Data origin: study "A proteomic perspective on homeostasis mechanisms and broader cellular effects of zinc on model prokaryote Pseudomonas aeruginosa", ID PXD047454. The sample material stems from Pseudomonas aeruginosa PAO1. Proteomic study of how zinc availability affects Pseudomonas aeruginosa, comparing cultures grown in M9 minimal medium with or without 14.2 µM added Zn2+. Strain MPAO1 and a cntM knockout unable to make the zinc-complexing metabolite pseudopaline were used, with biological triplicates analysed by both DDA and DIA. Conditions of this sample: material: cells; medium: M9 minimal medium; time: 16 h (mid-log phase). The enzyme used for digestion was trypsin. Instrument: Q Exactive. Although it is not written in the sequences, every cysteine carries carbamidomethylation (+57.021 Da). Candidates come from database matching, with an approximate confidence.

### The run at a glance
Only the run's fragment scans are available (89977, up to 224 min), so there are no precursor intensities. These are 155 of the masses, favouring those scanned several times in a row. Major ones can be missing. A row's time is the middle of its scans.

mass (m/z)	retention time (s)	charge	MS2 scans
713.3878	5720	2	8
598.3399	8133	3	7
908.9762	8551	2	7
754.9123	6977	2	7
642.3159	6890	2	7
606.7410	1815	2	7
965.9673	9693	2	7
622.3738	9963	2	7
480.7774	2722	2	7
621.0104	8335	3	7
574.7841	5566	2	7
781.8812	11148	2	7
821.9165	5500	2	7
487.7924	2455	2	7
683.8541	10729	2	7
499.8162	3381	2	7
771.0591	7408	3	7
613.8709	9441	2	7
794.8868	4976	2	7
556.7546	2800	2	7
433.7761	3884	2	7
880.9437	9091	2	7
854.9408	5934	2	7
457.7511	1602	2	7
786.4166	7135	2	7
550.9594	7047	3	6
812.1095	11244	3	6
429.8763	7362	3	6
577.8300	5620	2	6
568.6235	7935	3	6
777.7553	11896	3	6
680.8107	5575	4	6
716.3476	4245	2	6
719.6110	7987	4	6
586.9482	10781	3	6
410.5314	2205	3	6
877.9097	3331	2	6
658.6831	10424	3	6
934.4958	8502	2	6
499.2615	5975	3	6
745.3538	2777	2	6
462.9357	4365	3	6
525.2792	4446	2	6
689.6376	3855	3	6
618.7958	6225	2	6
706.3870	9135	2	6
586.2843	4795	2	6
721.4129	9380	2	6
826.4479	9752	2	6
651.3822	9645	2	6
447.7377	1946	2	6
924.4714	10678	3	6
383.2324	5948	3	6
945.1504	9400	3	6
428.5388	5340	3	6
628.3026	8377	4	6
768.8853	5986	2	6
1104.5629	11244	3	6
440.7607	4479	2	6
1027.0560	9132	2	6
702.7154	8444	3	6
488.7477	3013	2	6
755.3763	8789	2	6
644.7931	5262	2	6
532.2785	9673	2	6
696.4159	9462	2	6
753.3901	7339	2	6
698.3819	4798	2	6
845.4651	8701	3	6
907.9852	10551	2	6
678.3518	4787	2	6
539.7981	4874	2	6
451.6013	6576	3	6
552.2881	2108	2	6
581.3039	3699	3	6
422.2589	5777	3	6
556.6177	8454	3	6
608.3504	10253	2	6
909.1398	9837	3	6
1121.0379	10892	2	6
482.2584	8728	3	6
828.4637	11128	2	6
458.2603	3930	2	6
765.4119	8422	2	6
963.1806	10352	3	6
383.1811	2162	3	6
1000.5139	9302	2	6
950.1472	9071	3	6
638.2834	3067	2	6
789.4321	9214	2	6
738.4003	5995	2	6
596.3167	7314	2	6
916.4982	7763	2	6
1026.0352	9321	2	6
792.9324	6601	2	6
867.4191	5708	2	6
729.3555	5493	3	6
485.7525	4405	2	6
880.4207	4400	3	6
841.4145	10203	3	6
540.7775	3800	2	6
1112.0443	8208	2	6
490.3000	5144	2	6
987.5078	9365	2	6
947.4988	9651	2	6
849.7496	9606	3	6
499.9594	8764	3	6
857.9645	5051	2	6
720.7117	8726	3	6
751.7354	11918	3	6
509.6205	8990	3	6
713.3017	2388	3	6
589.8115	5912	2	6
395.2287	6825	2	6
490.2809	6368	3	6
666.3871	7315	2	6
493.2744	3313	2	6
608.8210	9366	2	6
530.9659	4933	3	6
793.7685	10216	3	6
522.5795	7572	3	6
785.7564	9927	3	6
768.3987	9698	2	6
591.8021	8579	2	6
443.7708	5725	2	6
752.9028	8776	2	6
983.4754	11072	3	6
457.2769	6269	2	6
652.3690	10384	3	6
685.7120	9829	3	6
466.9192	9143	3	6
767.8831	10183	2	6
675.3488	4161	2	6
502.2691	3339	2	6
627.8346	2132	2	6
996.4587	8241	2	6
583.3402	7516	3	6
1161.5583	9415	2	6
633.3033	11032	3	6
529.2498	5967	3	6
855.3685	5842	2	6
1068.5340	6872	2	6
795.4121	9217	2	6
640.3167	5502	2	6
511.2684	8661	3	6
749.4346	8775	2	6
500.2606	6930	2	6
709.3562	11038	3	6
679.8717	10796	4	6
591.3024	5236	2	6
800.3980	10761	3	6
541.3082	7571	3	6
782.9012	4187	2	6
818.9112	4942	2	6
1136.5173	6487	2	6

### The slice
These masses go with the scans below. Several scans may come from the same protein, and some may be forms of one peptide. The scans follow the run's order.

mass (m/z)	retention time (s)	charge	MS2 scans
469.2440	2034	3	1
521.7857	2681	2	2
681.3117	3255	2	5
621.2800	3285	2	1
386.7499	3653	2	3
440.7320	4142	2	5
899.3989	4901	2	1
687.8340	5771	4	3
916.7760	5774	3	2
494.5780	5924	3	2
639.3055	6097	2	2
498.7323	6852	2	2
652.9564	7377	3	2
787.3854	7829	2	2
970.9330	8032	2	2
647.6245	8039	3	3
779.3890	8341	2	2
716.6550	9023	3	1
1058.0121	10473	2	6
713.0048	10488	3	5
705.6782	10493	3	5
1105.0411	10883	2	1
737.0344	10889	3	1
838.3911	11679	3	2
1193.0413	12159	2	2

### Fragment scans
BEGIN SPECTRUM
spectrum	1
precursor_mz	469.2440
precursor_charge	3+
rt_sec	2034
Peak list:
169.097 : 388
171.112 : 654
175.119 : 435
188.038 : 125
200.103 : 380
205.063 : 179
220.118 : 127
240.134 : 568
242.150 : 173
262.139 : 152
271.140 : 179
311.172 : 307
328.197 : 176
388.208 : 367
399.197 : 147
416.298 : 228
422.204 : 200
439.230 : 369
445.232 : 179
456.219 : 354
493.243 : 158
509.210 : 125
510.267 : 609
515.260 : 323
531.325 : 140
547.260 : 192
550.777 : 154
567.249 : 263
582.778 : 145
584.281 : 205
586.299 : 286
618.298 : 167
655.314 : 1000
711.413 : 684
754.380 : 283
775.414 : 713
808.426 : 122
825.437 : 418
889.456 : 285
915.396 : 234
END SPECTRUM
ID: AAPAAAQAVAQGHDK
Match confidence: 0.98
Close rivals: none close
Ions assigned: 655.314 (y6), 510.267 (internal PAAAQA), 240.134 (b3), 200.103 (y3++), 439.230 (internal PAAAQ), 456.219 (y4), 311.172 (b4), 754.380 (y7), 567.249 (y5-NH3), 584.281 (y5), 271.140 (internal AAQ), 262.139 (y2), 399.197 (y3)
Likely interfering peptide: AVAAGM[Oxidation]NPM[Oxidation]DLKR (3+, m/z 469.23): 171.112 (b2), 175.119 (y1), 242.150 (b3), 416.298 (y3), 531.325 (y4), 775.414 (y6), 889.456 (y7)

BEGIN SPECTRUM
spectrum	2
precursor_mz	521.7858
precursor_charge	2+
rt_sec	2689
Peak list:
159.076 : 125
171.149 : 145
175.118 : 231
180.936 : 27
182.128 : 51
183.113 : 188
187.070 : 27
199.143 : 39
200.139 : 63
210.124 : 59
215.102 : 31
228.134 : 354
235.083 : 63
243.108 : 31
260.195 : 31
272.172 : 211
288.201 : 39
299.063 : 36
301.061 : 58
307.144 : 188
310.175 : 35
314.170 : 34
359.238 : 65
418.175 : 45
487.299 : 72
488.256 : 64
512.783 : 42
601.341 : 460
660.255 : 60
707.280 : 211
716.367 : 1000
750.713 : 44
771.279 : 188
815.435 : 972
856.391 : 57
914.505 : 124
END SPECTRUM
ID: GAVVDNQALR
Match confidence: 0.99
Close rivals: none close
Ions assigned: 716.367 (y6), 815.435 (y7), 601.341 (y5), 228.134 (b3), 175.118 (y1), 171.149 (internal VV-CO), 914.505 (y8), 487.299 (y4), 359.238 (y3), 200.139 (a3), 210.124 (b3-H2O), 512.783 (precursor-H2O++), 288.201 (y2), 199.143 (internal VV), 314.170 (internal VVD), 215.102 (internal VD), 243.108 (internal NQ)

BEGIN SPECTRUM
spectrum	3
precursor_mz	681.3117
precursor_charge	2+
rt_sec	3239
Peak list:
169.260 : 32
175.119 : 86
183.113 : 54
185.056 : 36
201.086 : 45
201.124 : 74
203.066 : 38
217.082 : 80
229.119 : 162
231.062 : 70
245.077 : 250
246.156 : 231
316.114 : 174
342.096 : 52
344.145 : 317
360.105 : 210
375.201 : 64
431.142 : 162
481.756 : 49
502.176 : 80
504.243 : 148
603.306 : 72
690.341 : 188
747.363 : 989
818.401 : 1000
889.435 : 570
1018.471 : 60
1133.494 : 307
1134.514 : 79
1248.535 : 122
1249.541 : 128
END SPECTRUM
ID: LDDEAAGSVEEAR
Match confidence: 0.99
Close rivals: none close
Ions assigned: 818.401 (y8), 747.363 (y7), 889.435 (y9), 344.145 (b3), 245.077 (internal DE), 246.156 (y2), 360.105 (internal DDE), 690.341 (y6), 316.114 (internal DEA), 229.119 (b2), 431.142 (internal DDEA), 504.243 (y4), 1249.541 (y12 isotope), 1248.535 (y12), 175.119 (y1), 217.082 (internal DE-CO), 201.124 (a2), 603.306 (y5), 231.062 (internal DD), 375.201 (y3), 1018.471 (y10), 342.096 (internal DDE-H2O), 201.086 (internal EA), 203.066 (internal DD-CO)

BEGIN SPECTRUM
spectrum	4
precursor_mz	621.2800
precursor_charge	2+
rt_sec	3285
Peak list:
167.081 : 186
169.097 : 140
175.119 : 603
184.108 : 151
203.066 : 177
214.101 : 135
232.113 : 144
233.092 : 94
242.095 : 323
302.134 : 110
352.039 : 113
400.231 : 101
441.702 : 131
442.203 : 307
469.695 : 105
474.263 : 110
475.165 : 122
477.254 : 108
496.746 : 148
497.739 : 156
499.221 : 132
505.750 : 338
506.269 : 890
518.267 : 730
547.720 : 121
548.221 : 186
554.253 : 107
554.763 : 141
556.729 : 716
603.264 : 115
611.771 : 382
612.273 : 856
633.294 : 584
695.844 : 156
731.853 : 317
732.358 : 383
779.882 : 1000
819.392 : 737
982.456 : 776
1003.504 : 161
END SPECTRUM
ID: QMYSVDSAANR
Match confidence: 0.99
Close rivals: none close
Ions assigned: 612.273 (precursor-H2O++), 982.456 (y9), 819.392 (y8), 518.267 (y5), 175.119 (y1), 633.294 (y6), 732.358 (y7), 242.095 (b2-H2O), 203.066 (internal DS), 232.113 (a2), 302.134 (internal SVD)

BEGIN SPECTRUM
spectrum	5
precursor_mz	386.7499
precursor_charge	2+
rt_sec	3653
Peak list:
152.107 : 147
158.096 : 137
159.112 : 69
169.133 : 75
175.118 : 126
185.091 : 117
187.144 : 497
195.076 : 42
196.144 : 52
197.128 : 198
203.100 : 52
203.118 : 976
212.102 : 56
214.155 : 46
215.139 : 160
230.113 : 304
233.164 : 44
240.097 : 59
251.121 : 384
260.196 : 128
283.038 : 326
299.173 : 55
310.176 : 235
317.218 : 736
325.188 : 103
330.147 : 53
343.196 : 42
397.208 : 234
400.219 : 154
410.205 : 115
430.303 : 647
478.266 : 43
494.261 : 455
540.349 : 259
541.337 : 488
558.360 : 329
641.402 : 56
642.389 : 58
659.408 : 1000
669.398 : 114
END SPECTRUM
ID: LTQIGLK
Match confidence: 0.99
Close rivals: none close
Ions assigned: 659.408 (y6), 317.218 (y3), 430.303 (y4), 187.144 (a2), 541.337 (y5-NH3), 558.360 (y5), 230.113 (internal TQ), 197.128 (b2-H2O), 215.139 (b2), 400.219 (internal TQIG), 260.196 (y2), 325.188 (b3-H2O), 641.402 (y6-H2O), 212.102 (internal TQ-H2O), 299.173 (internal QIG), 343.196 (b3)

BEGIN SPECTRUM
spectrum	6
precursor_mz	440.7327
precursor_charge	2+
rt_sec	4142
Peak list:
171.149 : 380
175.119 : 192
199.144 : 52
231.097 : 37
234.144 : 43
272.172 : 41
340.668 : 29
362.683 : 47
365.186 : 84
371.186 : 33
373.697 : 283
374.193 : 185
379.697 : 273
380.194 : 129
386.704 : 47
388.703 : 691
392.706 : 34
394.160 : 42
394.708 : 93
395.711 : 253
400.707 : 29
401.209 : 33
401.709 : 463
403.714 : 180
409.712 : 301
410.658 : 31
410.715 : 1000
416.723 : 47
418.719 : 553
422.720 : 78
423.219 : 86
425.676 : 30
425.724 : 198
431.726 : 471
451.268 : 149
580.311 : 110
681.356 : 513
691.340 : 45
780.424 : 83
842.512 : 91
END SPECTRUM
ID: no reliable match

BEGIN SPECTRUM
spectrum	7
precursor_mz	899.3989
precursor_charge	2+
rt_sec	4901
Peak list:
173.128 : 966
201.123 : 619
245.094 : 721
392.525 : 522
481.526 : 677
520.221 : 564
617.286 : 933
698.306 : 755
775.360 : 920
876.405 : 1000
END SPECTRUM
ID: SISDPM[Oxidation]FQTGTPETDR
Match confidence: 0.90
Close rivals: none close
Ions assigned: 876.405 (y8), 173.128 (a2), 617.286 (y5), 775.360 (y7), 698.306 (y12++), 245.094 (internal PM[Oxidation]), 201.123 (b2), 520.221 (internal PM[Oxidation]FQ)

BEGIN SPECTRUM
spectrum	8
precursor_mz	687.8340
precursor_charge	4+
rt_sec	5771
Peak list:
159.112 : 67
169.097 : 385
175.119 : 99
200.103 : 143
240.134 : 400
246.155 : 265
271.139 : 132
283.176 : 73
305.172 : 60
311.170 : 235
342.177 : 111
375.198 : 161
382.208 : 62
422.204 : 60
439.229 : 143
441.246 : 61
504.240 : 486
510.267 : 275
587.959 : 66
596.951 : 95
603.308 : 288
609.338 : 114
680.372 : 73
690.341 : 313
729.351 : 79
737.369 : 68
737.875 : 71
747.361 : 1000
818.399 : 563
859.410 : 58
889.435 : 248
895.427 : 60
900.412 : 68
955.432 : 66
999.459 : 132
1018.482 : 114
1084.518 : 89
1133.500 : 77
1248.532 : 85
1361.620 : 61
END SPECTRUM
Relative to scan 3, the neutral mass is about 1386.70 Da heavier. Recurring here: scan 3's y4, y5, y6, y7, y8, y9, y10 and y12.
ID: AAPAAAQAVAQGHDKLDDEAAGSVEEAR
Match confidence: 0.95
Close rivals: none close
Ions assigned: 747.361 (y7), 818.399 (y8), 504.240 (y4), 240.134 (b3), 169.097 (internal AP), 690.341 (y6), 603.308 (y5), 510.267 (internal PAAAQA), 246.155 (y2), 889.435 (y9), 311.170 (b4), 375.198 (y3), 200.103 (internal AQ), 439.229 (internal PAAAQ), 271.139 (internal AAQ), 999.459 (y19++), 1018.482 (y10), 342.177 (internal AAAQ), 175.119 (y1), 1084.518 (y21++), 1248.532 (y12), 729.351 (y7-H2O), 1133.500 (y11), 283.176 (a4), 955.432 (y18-NH3++), 382.208 (b5), 1361.620 (y13)

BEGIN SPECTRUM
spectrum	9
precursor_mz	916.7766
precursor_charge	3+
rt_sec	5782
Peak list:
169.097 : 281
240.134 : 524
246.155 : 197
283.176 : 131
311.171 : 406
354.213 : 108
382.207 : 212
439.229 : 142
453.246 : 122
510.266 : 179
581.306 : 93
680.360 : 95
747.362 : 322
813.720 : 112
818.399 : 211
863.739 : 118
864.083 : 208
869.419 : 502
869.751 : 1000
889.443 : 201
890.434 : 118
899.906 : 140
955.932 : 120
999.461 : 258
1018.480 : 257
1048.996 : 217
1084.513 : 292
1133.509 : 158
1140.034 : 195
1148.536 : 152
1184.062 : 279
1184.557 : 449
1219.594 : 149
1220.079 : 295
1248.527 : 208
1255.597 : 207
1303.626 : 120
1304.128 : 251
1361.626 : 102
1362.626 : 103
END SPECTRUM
The same neutral mass as scan 8, in a different charge state and at about the same time. The peaks in common include that scan's y8, y9, y10, y11, y12, y13, y19++ and y21++.
ID: AAPAAAQAVAQGHDKLDDEAAGSVEEAR
Match confidence: 0.99
Close rivals: none close
Ions assigned: 869.751 (y26+++ isotope), 240.134 (b3), 869.419 (y26+++), 1184.557 (y23++ isotope), 311.171 (b4), 747.362 (y7), 1084.513 (y21++), 169.097 (internal AP), 1184.062 (y23++), 999.461 (y19++), 1018.480 (y10), 1304.128 (y26++ isotope), 1048.996 (y20++), 382.207 (b5), 818.399 (y8), 1248.527 (y12), 889.443 (y9), 246.155 (y2), 1140.034 (y22-NH3++), 510.266 (internal PAAAQA), 1133.509 (y11), 1148.536 (y22++), 1219.594 (y24++), 439.229 (internal PAAAQ), 899.906 (y17++), 283.176 (a4), 453.246 (b6), 1303.626 (y26++), 354.213 (a5), 1362.626 (y13 isotope), 1361.626 (y13), 581.306 (b7)

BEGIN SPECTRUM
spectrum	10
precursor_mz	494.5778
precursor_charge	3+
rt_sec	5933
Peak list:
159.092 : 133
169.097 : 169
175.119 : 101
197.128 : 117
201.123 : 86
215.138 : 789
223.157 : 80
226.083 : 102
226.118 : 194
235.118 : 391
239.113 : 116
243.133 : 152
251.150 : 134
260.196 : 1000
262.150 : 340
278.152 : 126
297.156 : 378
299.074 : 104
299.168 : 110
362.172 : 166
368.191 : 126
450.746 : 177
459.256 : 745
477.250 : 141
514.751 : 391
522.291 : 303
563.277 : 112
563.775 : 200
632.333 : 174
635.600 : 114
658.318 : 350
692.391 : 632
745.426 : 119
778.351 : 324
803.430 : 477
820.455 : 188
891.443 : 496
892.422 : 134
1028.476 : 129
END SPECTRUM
ID: IENPHLWDAQMK
Match confidence: 0.99
Close rivals: none close
Ions assigned: 215.138 (a2), 891.443 (y7), 514.751 (y8++), 778.351 (y6), 243.133 (b2), 477.250 (y4), 159.092 (imm. W), 278.152 (y2), 563.277 (y9++)
Likely interfering peptide: APQAVFDLK (2+, m/z 494.78): 169.097 (b2), 260.196 (y2), 297.156 (b3), 368.191 (b4), 522.291 (y4), 692.391 (y6), 820.455 (y7)

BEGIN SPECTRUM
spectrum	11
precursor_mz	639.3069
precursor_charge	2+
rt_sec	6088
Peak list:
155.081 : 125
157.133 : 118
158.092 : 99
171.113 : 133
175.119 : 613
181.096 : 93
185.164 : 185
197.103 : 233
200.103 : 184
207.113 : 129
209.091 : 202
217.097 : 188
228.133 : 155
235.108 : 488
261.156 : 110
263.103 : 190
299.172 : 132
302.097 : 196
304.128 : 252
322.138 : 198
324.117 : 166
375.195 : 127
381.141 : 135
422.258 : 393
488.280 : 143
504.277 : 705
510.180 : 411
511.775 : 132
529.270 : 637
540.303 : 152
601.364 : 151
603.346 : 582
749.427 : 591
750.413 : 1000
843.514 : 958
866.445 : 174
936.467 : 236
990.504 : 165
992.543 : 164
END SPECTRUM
ID: EPDGEFVSLER
Match confidence: 0.99
Close rivals: none close
Ions assigned: 750.413 (y6), 504.277 (y4), 175.119 (y1), 603.346 (y5), 510.180 (b5-H2O), 209.091 (b2-H2O), 302.097 (internal DGE), 324.117 (b3-H2O), 381.141 (b4-H2O), 158.092 (y1-NH3)

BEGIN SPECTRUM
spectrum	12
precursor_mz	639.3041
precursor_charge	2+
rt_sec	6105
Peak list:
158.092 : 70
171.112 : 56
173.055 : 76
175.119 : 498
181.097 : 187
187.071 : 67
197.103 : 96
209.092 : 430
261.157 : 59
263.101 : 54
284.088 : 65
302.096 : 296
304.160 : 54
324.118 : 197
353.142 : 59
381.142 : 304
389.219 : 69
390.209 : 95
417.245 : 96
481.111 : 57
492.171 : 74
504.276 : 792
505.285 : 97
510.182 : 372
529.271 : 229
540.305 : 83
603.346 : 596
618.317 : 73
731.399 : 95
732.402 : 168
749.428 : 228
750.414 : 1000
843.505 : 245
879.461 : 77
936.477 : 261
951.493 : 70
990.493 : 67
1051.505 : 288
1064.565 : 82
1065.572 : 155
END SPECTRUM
The same precursor as scan 11 and at about the same time. Shared peaks include that scan's y1, y4, y5 and y6.
ID: EPDGEFVSLER
Match confidence: 0.99
Close rivals: none close
Ions assigned: 750.414 (y6), 504.276 (y4), 603.346 (y5), 175.119 (y1), 209.092 (b2-H2O), 510.182 (b5-H2O), 381.142 (b4-H2O), 302.096 (internal DGE), 1051.505 (y9), 936.477 (y8), 324.118 (b3-H2O), 732.402 (y6-H2O), 417.245 (y3), 879.461 (y7), 173.055 (internal DG), 158.092 (y1-NH3), 187.071 (internal GE), 284.088 (internal DGE-H2O), 304.160 (y2)

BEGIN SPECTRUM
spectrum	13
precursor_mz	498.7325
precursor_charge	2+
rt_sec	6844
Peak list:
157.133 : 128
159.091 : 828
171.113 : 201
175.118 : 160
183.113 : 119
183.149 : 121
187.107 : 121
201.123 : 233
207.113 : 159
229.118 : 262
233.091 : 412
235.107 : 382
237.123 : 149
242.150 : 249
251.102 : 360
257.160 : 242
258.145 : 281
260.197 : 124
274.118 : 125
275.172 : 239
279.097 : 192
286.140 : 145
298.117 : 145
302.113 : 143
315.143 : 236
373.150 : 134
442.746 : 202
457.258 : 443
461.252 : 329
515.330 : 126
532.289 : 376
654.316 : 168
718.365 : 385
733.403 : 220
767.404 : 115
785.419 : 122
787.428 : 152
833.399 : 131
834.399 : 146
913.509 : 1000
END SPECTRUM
ID: YDWAWQK
Match confidence: 0.99
Close rivals: none close
Ions assigned: 159.091 (imm. W), 718.365 (y5), 532.289 (y4), 251.102 (a2), 461.252 (y3), 258.145 (y2-NH3), 257.160 (y2-H2O), 275.172 (y2), 279.097 (b2), 373.150 (internal DWA), 833.399 (y6)

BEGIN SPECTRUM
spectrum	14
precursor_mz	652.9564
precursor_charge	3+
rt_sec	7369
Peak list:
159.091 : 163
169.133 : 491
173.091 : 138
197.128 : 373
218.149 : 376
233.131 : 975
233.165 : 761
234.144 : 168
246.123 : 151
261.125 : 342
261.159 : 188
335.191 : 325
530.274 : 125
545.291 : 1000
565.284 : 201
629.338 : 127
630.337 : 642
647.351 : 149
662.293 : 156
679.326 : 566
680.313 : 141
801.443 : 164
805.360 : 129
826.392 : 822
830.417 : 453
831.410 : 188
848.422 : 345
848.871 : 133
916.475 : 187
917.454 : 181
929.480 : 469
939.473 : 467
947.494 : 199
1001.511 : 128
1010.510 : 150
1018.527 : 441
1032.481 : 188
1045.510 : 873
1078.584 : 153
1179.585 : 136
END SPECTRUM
ID: M[Oxidation]LSWDEFDKEDPTEAK
Match confidence: 0.90
Close rivals: none close
Ions assigned: 545.291 (y5), 233.131 (a2), 218.149 (y2), 197.128 (b2-CH4SO), 261.125 (b2), 1032.481 (y9), 917.454 (y8), 159.091 (imm. W), 848.871 (y14++)
Likely interfering peptide: EAPLHVSNVAIFNTETSK (3+, m/z 653.01): 234.144 (y2), 335.191 (y3), 565.284 (y5), 647.351 (b6), 679.326 (y6), 826.392 (y7), 848.422 (b8), 939.473 (y8), 947.494 (b9), 1010.510 (y9), 1018.527 (b10)

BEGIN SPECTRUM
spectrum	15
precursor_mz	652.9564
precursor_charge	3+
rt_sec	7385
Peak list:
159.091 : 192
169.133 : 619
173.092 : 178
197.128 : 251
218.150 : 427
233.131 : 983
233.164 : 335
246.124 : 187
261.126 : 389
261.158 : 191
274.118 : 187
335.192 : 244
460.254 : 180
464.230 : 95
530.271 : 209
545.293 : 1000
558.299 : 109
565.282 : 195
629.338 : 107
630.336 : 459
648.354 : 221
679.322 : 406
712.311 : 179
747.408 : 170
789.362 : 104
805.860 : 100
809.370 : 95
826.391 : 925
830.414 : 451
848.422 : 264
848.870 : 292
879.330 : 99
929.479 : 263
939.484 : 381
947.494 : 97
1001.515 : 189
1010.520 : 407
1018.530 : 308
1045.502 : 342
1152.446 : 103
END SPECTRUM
The same precursor as scan 14 and at about the same time. The peaks in common include scan 14's b2, y2, y5 and y14++.
ID: M[Oxidation]LSWDEFDKEDPTEAK
Match confidence: 0.90
Close rivals: none close
Ions assigned: 545.293 (y5), 233.131 (a2), 218.150 (y2), 261.126 (b2), 848.870 (y14++), 197.128 (b2-CH4SO), 159.091 (imm. W), 712.311 (y12++), 789.362 (y7)
Likely interfering peptide: EAPLHVSNVAIFNTETSK (3+, m/z 653.01): 335.192 (y3), 565.282 (y5), 679.322 (y6), 826.391 (y7), 848.422 (b8), 939.484 (y8), 947.494 (b9), 1010.520 (y9), 1018.530 (b10)

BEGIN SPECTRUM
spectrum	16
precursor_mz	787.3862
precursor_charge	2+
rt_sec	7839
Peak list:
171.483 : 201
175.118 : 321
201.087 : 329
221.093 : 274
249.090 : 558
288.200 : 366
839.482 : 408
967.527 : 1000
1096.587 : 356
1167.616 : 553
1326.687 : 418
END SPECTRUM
ID: M[Oxidation]TGTAEQFQYILR
Match confidence: 0.99
Close rivals: none close
Ions assigned: 967.527 (y7), 249.090 (b2), 1167.616 (y9), 839.482 (y6), 288.200 (y2), 1096.587 (y8), 201.087 (internal AE), 175.118 (y1), 221.093 (a2)

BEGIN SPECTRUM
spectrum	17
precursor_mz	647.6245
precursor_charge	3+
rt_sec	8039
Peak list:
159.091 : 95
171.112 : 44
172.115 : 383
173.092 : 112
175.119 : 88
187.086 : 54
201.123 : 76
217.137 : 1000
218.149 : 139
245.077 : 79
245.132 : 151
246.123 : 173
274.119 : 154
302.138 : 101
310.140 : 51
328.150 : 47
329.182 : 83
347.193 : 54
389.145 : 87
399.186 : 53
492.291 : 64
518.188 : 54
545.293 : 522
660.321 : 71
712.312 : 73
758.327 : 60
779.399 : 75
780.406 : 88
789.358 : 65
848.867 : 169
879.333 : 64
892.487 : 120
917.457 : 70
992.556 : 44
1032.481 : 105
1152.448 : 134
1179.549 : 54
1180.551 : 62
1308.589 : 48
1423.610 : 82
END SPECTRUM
Against scan 14, the neutral mass is about 16.00 Da lighter. Shared peaks include that scan's y2, y5, y8, y9 and y14++. Shifted by that mass: that scan's b2 to 245.132.
ID: MLSWDEFDKEDPTEAK
Match confidence: 0.99
Close rivals: none close
Ions assigned: 217.137 (a2), 545.293 (y5), 246.123 (internal SW-CO), 848.867 (y14++), 274.119 (internal SW), 245.132 (b2), 218.149 (y2), 1032.481 (y9), 159.091 (imm. W), 389.145 (internal SWD), 329.182 (y3-H2O), 1423.610 (y12), 245.077 (internal DE), 201.123 (y2-NH3), 712.312 (y12++), 660.321 (y6), 917.457 (y8), 789.358 (y7), 1180.551 (y10 isotope), 518.188 (internal SWDE), 347.193 (y3), 1179.549 (y10), 399.186 (internal PTEA), 310.140 (internal PTE-H2O), 1308.589 (y11), 328.150 (internal PTE)

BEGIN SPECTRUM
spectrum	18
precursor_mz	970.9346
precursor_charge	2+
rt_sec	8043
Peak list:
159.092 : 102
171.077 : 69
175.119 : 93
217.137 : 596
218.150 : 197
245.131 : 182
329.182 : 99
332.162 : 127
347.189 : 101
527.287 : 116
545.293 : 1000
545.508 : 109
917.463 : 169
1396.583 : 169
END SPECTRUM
Same neutral mass as scan 17, in a different charge state and at about the same time. The peaks in common include scan 17's b2, y2, y3, y5 and y8.
ID: MLSWDEFDKEDPTEAK
Match confidence: 0.90
Close rivals: none close
Ions assigned: 545.293 (y5), 217.137 (a2), 218.150 (y2), 245.131 (b2), 1396.583 (b11), 917.463 (y8), 332.162 (b3), 527.287 (y5-H2O), 159.092 (imm. W), 347.189 (y3), 329.182 (y3-H2O)

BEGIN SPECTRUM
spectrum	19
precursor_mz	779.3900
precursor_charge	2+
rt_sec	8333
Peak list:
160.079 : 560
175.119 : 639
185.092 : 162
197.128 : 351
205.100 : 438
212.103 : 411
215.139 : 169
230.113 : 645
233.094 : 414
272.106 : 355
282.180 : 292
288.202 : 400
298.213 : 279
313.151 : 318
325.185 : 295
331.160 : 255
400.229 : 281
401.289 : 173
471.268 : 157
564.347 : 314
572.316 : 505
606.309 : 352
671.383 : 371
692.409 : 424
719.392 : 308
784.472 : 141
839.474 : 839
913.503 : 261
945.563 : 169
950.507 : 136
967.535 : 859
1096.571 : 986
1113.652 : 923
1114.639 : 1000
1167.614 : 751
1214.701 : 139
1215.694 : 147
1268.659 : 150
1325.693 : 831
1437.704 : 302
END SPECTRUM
Relative to scan 16, this peptide measures about 15.99 Da lighter. Recurring here: scan 16's y1, y2, y6, y7, y8 and y9. Moved by the same mass: that scan's b2 to 233.094.
ID: MTGTAEQFQYILR
Match confidence: 0.99
Close rivals: none close
Ions assigned: 1096.571 (y8), 967.535 (y7), 839.474 (y6), 1325.693 (y11), 1167.614 (y9), 230.113 (internal GTA), 175.119 (y1), 205.100 (a2), 692.409 (y5), 233.094 (b2), 212.103 (internal GTA-H2O), 288.202 (y2), 272.106 (b3-H2O), 564.347 (y4), 331.160 (internal TGTA), 401.289 (y3), 1268.659 (y10), 950.507 (y7-NH3)
Likely interfering peptide: LTQTPALLLSGDISK (2+, m/z 778.95): 215.139 (b2), 606.309 (y6), 719.392 (y7), 945.563 (y9), 1113.652 (y11), 1214.701 (y12)

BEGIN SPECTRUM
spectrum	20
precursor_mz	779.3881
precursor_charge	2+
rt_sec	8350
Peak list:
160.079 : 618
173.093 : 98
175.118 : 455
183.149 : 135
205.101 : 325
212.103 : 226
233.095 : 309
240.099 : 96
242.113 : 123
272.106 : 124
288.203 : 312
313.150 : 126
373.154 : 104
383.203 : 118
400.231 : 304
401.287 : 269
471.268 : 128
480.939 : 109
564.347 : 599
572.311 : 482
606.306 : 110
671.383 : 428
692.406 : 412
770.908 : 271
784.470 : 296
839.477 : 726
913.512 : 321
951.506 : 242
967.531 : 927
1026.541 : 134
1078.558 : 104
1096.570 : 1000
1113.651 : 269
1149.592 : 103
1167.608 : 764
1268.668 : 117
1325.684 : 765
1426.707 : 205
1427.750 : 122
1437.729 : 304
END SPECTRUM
Same precursor as scan 19 and at about the same time. The peaks in common include scan 19's y4, y5, y6, y7, y8, y9, y10 and y11.
ID: MTGTAEQFQYILR
Match confidence: 0.99
Close rivals: none close
Ions assigned: 1096.570 (y8), 967.531 (y7), 1325.684 (y11), 1167.608 (y9), 839.477 (y6), 564.347 (y4), 175.118 (y1), 692.406 (y5), 205.101 (a2), 288.203 (y2), 233.095 (b2), 401.287 (y3), 1426.707 (y12), 272.106 (b3-H2O), 1268.668 (y10), 1078.558 (y8-H2O), 373.154 (b4-H2O), 1149.592 (y9-H2O), 173.093 (internal TA)

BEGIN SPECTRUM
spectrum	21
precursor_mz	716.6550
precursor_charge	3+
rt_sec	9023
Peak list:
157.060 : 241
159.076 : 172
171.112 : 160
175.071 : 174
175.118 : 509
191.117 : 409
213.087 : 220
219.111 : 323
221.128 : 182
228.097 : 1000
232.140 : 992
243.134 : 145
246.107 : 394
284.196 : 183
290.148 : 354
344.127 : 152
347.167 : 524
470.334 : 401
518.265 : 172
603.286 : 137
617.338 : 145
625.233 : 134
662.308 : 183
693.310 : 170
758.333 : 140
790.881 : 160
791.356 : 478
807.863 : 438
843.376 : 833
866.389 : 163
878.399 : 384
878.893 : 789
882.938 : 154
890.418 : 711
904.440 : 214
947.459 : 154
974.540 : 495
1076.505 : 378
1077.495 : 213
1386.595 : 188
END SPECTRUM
ID: SSAFAAVEGDHWVESLDDGR
Match confidence: 0.90
Close rivals: none close
Ions assigned: 228.097 (b3-H2O), 232.140 (y2), 878.893 (y16++ isotope), 890.418 (y8), 347.167 (y3), 175.118 (y1), 791.356 (y7), 191.117 (internal AF-CO), 246.107 (b3), 878.399 (y16++), 1076.505 (y9), 290.148 (internal AFA), 219.111 (internal AF), 157.060 (b2-H2O), 662.308 (y6), 175.071 (b2), 159.076 (internal SA), 693.310 (y12++), 171.112 (internal AV)

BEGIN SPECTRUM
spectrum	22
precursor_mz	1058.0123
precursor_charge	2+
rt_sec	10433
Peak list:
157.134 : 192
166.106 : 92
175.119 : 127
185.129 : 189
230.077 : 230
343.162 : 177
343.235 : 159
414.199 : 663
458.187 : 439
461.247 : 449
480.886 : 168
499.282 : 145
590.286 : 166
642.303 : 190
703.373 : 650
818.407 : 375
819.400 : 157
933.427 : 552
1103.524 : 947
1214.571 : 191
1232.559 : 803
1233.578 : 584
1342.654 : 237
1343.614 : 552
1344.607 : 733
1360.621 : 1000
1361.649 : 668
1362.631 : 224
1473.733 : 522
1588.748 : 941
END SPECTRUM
ID: ALNDLDIQEGLDDLEGSAAR
Match confidence: 0.99
Close rivals: none close
Ions assigned: 1360.621 (y13), 1103.524 (y11), 1588.748 (y15), 1232.559 (y12), 1344.607 (y13-NH3 isotope), 414.199 (b4), 703.373 (y7), 933.427 (y9), 1343.614 (y13-NH3), 1473.733 (y14), 461.247 (y5), 458.187 (internal NDLD), 818.407 (y8), 230.077 (internal ND), 157.134 (a2), 1214.571 (y12-H2O), 642.303 (b6), 185.129 (b2), 343.162 (internal LND), 590.286 (y6), 175.119 (y1)

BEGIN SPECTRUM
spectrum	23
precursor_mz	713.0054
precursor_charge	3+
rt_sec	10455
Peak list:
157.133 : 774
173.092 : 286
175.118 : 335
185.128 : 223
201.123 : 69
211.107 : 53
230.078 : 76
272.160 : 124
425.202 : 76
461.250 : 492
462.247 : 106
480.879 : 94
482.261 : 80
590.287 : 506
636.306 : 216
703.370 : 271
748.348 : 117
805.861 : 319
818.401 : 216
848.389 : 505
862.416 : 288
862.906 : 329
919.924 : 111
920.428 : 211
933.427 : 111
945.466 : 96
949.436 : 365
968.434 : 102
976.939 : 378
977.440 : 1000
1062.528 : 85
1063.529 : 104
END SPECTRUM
Against scan 22, the neutral mass is about 21.98 Da heavier. The peaks in common include that scan's b2, y1, y5, y6, y7, y8 and y9.
ID: ALNDLDIQEGLDDLEGSAAR and a sodium ion in place of a proton (+21.982 Da), position not fixed by the fragments
Match confidence: 0.90
Close rivals: none close
Ions assigned: 157.133 (a2), 590.287 (y6), 461.250 (y5), 976.939 (y18++), 175.118 (y1), 805.861 (y15++), 862.416 (y16++), 703.370 (y7), 185.128 (b2), 818.401 (y8), 920.428 (y17++ isotope), 748.348 (y14++), 919.924 (y17++), 933.427 (y9), 968.434 (y18-NH3++), 230.078 (internal ND)

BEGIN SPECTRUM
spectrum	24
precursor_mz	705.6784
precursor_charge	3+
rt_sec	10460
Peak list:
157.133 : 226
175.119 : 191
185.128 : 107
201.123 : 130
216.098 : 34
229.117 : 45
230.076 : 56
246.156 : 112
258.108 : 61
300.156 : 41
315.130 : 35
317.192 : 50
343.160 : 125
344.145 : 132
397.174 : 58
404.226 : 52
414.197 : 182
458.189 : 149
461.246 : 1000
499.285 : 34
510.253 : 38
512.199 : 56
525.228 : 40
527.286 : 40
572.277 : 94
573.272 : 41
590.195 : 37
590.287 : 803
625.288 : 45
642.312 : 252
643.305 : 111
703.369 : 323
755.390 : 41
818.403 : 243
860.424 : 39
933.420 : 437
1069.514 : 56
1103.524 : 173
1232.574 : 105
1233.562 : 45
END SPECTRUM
The same neutral mass as scan 22, in a different charge state and at about the same time. Shared peaks include scan 22's y1, y5, y6, y7, y8, y9, y11 and y12.
ID: ALNDLDIQEGLDDLEGSAAR
Match confidence: 0.98
Close rivals: none close
Ions assigned: 461.246 (y5), 590.287 (y6), 933.420 (y9), 703.369 (y7), 642.312 (b6), 818.403 (y8), 157.133 (a2), 175.119 (y1), 414.197 (b4), 1103.524 (y11), 458.189 (internal NDLD), 344.145 (internal DLD), 201.123 (internal DL-CO), 343.160 (internal LND), 246.156 (y2), 185.128 (b2), 1232.574 (y12), 572.277 (y6-H2O), 258.108 (internal QE), 397.174 (b4-NH3), 230.076 (internal ND), 1069.514 (b10), 404.226 (y4), 317.192 (y3), 625.288 (b6-NH3), 229.117 (internal DL), 300.156 (internal EGL), 755.390 (b7), 527.286 (b5), 510.253 (b5-NH3), 315.130 (internal QEG), 216.098 (internal GSA), 499.285 (a5)

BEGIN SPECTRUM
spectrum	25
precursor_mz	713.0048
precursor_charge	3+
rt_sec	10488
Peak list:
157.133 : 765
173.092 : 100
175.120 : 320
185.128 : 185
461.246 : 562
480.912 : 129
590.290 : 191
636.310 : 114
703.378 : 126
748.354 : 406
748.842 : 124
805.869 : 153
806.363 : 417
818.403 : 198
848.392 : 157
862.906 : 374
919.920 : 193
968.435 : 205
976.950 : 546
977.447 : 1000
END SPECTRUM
ID: ALNDLDIQEGLDDLEGSAAR plus a sodium ion in place of a proton (+21.982 Da), site not determined
Match confidence: 0.40
Close rivals: none close
Ions assigned: 977.447 (y18++ isotope), 157.133 (a2), 461.246 (y5), 976.950 (y18++), 748.354 (y14++), 175.120 (y1), 968.435 (y18-NH3++), 818.403 (y8), 919.920 (y17++), 590.290 (y6), 185.128 (b2), 805.869 (y15++), 703.378 (y7)

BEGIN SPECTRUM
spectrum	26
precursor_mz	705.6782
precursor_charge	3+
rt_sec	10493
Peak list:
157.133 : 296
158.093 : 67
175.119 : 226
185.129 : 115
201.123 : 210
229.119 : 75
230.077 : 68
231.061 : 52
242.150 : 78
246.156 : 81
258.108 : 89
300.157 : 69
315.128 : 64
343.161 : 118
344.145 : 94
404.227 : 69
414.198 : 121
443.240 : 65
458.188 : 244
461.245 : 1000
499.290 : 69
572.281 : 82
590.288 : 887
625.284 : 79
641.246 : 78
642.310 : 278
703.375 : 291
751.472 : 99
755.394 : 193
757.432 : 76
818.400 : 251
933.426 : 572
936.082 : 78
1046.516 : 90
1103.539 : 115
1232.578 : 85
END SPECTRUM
The same precursor as scan 24. Shared peaks include scan 24's y4, y5, y6, y7, y8, y9, y11 and y12.
ID: ALNDLDIQEGLDDLEGSAAR
Match confidence: 0.99
Close rivals: none close
Ions assigned: 461.245 (y5), 590.288 (y6), 933.426 (y9), 157.133 (a2), 703.375 (y7), 642.310 (b6), 818.400 (y8), 458.188 (internal NDLD), 175.119 (y1), 201.123 (internal DL-CO), 755.394 (b7), 414.198 (b4), 343.161 (internal LND), 1103.539 (y11), 185.129 (b2), 344.145 (internal DLD), 1046.516 (y10), 258.108 (internal QE), 1232.578 (y12), 572.281 (y6-H2O), 246.156 (y2), 625.284 (b6-NH3), 242.150 (internal IQ), 229.119 (internal DL), 404.227 (y4), 300.157 (internal EGL), 230.077 (internal ND), 158.093 (y1-NH3), 443.240 (y5-H2O), 315.128 (internal QEG), 231.061 (internal DD)

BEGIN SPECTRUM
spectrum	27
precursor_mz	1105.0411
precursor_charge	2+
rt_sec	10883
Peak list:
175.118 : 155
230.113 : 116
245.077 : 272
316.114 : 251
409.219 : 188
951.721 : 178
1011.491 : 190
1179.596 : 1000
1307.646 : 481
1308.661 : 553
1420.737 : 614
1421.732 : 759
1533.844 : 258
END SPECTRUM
ID: DEATQMILQGTQLEIEYAR
Match confidence: 0.90
Close rivals: none close
Ions assigned: 1179.596 (y10), 1421.732 (y12 isotope), 1420.737 (y12), 1308.661 (y11 isotope), 1307.646 (y11), 245.077 (b2), 1533.844 (y13), 316.114 (b3), 409.219 (y3), 175.118 (y1), 230.113 (internal TQ)

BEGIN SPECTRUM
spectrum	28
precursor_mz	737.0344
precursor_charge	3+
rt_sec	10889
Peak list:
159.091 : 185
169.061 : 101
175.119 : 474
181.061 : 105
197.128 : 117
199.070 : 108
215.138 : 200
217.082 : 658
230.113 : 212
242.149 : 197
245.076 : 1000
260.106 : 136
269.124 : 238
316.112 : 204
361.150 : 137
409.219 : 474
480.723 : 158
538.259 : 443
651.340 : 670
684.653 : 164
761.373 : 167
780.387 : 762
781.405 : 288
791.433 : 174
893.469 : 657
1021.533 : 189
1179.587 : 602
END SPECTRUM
Same neutral mass as scan 27, in a different charge state and at about the same time. Shared peaks include that scan's b2, b3, y1, y3 and y10.
ID: DEATQMILQGTQLEIEYAR
Match confidence: 0.99
Close rivals: none close
Ions assigned: 245.076 (b2), 780.387 (y6), 651.340 (y5), 217.082 (a2), 893.469 (y7), 1179.587 (y10), 175.119 (y1), 409.219 (y3), 538.259 (y4), 230.113 (internal TQ), 316.112 (b3), 242.149 (internal LQ), 1021.533 (y8), 361.150 (internal TQM), 260.106 (internal QM)

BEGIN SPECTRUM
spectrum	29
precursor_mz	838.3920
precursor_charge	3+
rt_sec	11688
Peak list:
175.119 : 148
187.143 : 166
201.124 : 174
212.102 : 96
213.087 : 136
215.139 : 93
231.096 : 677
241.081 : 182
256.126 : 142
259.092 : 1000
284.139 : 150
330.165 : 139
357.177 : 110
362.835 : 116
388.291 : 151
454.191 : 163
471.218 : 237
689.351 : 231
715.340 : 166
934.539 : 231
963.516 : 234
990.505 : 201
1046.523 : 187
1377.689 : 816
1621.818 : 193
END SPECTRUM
ID: EEYPGTTNPFPWMSEIMDLKK
Match confidence: 0.90
Close rivals: none close
Ions assigned: 259.092 (b2), 1377.689 (y11), 231.096 (a2), 471.218 (internal PGTTN), 963.516 (y8), 689.351 (y11++), 1621.818 (y13), 1046.523 (y18++), 241.081 (b2-H2O), 388.291 (y3), 284.139 (internal PW), 330.165 (internal SEI), 357.177 (internal PGTT), 212.102 (internal NP)

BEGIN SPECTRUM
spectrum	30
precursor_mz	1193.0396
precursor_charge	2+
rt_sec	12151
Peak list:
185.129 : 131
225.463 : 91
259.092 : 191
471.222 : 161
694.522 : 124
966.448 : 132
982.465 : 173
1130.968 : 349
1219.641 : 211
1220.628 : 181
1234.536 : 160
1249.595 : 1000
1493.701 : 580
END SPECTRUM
Against scan 29, the neutral mass is about 128.09 Da lighter. Shared peaks include that scan's b2. Shifted by that mass, divided by the ion's charge: that scan's y11 to 1249.595 (y10 here), y13 to 1493.701 (y12 here), y18++ to 982.465 (y17++ here).
ID: EEYPGTTNPFPWMSEIMDLK
Match confidence: 0.90
Close rivals: none close
Ions assigned: 1249.595 (y10), 1493.701 (y12), 259.092 (b2), 982.465 (y17++), 966.448 (y8)

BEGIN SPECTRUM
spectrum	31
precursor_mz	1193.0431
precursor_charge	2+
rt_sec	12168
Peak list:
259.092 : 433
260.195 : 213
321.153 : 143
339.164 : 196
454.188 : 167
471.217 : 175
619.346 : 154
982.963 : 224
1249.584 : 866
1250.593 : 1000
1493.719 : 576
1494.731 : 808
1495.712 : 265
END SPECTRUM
The same precursor as scan 30 and at about the same time. The peaks in common include that scan's b2, y10 and y12.
ID: EEYPGTTNPFPWMSEIMDLK
Match confidence: 0.90
Close rivals: none close
Ions assigned: 1250.593 (y10 isotope), 1249.584 (y10), 1494.731 (y12 isotope), 1493.719 (y12), 259.092 (b2), 260.195 (y2), 471.217 (internal PGTTN), 619.346 (y5)

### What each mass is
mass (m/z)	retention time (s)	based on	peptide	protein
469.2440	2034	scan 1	AAPAAAQAVAQGHDK	nrdB
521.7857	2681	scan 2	GAVVDNQALR	pdxB
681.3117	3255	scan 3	LDDEAAGSVEEAR	nrdB
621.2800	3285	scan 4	QMYSVDSAANR	PA5475
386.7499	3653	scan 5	LTQIGLK	nrdB
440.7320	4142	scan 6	not assigned	-
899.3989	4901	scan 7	SISDPM[Oxidation]FQTGTPETDR	nrdB
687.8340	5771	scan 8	AAPAAAQAVAQGHDKLDDEAAGSVEEAR	nrdB
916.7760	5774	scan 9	AAPAAAQAVAQGHDKLDDEAAGSVEEAR	nrdB
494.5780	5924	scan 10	IENPHLWDAQMK	nrdB
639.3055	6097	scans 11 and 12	EPDGEFVSLER	pdxB
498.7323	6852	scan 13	YDWAWQK	nrdB
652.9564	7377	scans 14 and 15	M[Oxidation]LSWDEFDKEDPTEAK	nrdB
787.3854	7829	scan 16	M[Oxidation]TGTAEQFQYILR	nrdB
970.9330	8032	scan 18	MLSWDEFDKEDPTEAK	nrdB
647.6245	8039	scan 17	MLSWDEFDKEDPTEAK	nrdB
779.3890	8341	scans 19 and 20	MTGTAEQFQYILR	nrdB
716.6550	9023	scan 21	SSAFAAVEGDHWVESLDDGR	PA5475
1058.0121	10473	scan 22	ALNDLDIQEGLDDLEGSAAR	nrdB
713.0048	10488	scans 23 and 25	ALNDLDIQEGLDDLEGSAAR with a sodium ion in place of a proton (+21.982 Da) (unlocalised)	nrdB
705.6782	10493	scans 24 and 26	ALNDLDIQEGLDDLEGSAAR	nrdB
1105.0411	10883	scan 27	DEATQMILQGTQLEIEYAR	nrdB
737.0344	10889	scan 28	DEATQMILQGTQLEIEYAR	nrdB
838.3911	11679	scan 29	EEYPGTTNPFPWMSEIMDLKK	nrdB
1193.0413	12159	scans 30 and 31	EEYPGTTNPFPWMSEIMDLK	nrdB

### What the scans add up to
- Scans 1, 3, 5, 7, 8, 9, 10, 13, 14, 15, 16, 17, 18, 19, 20, 22, 23, 24, 26, 27, 28, 29, 30 and 31: 13 peptides of Ribonucleoside-diphosphate reductase subunit beta (nrdB, Q9I4I2). These scans cover residues 1-44, 60-79, 102-108, 231-246, 280-292, 310-340 and 367-394 of its 415 residues. Scan 25 may belong here too.
- Scans 2, 11 and 12: 2 peptides of Erythronate-4-phosphate dehydrogenase (pdxB, Q9I3W9). These scans cover residues 153-163 and 209-218 of its 380 residues.
- Scans 4 and 21: 2 peptides of Acetyltransferase PA5475 (PA5475, Q9HT95). These scans cover residues 10-29 and 147-157 of its 186 residues.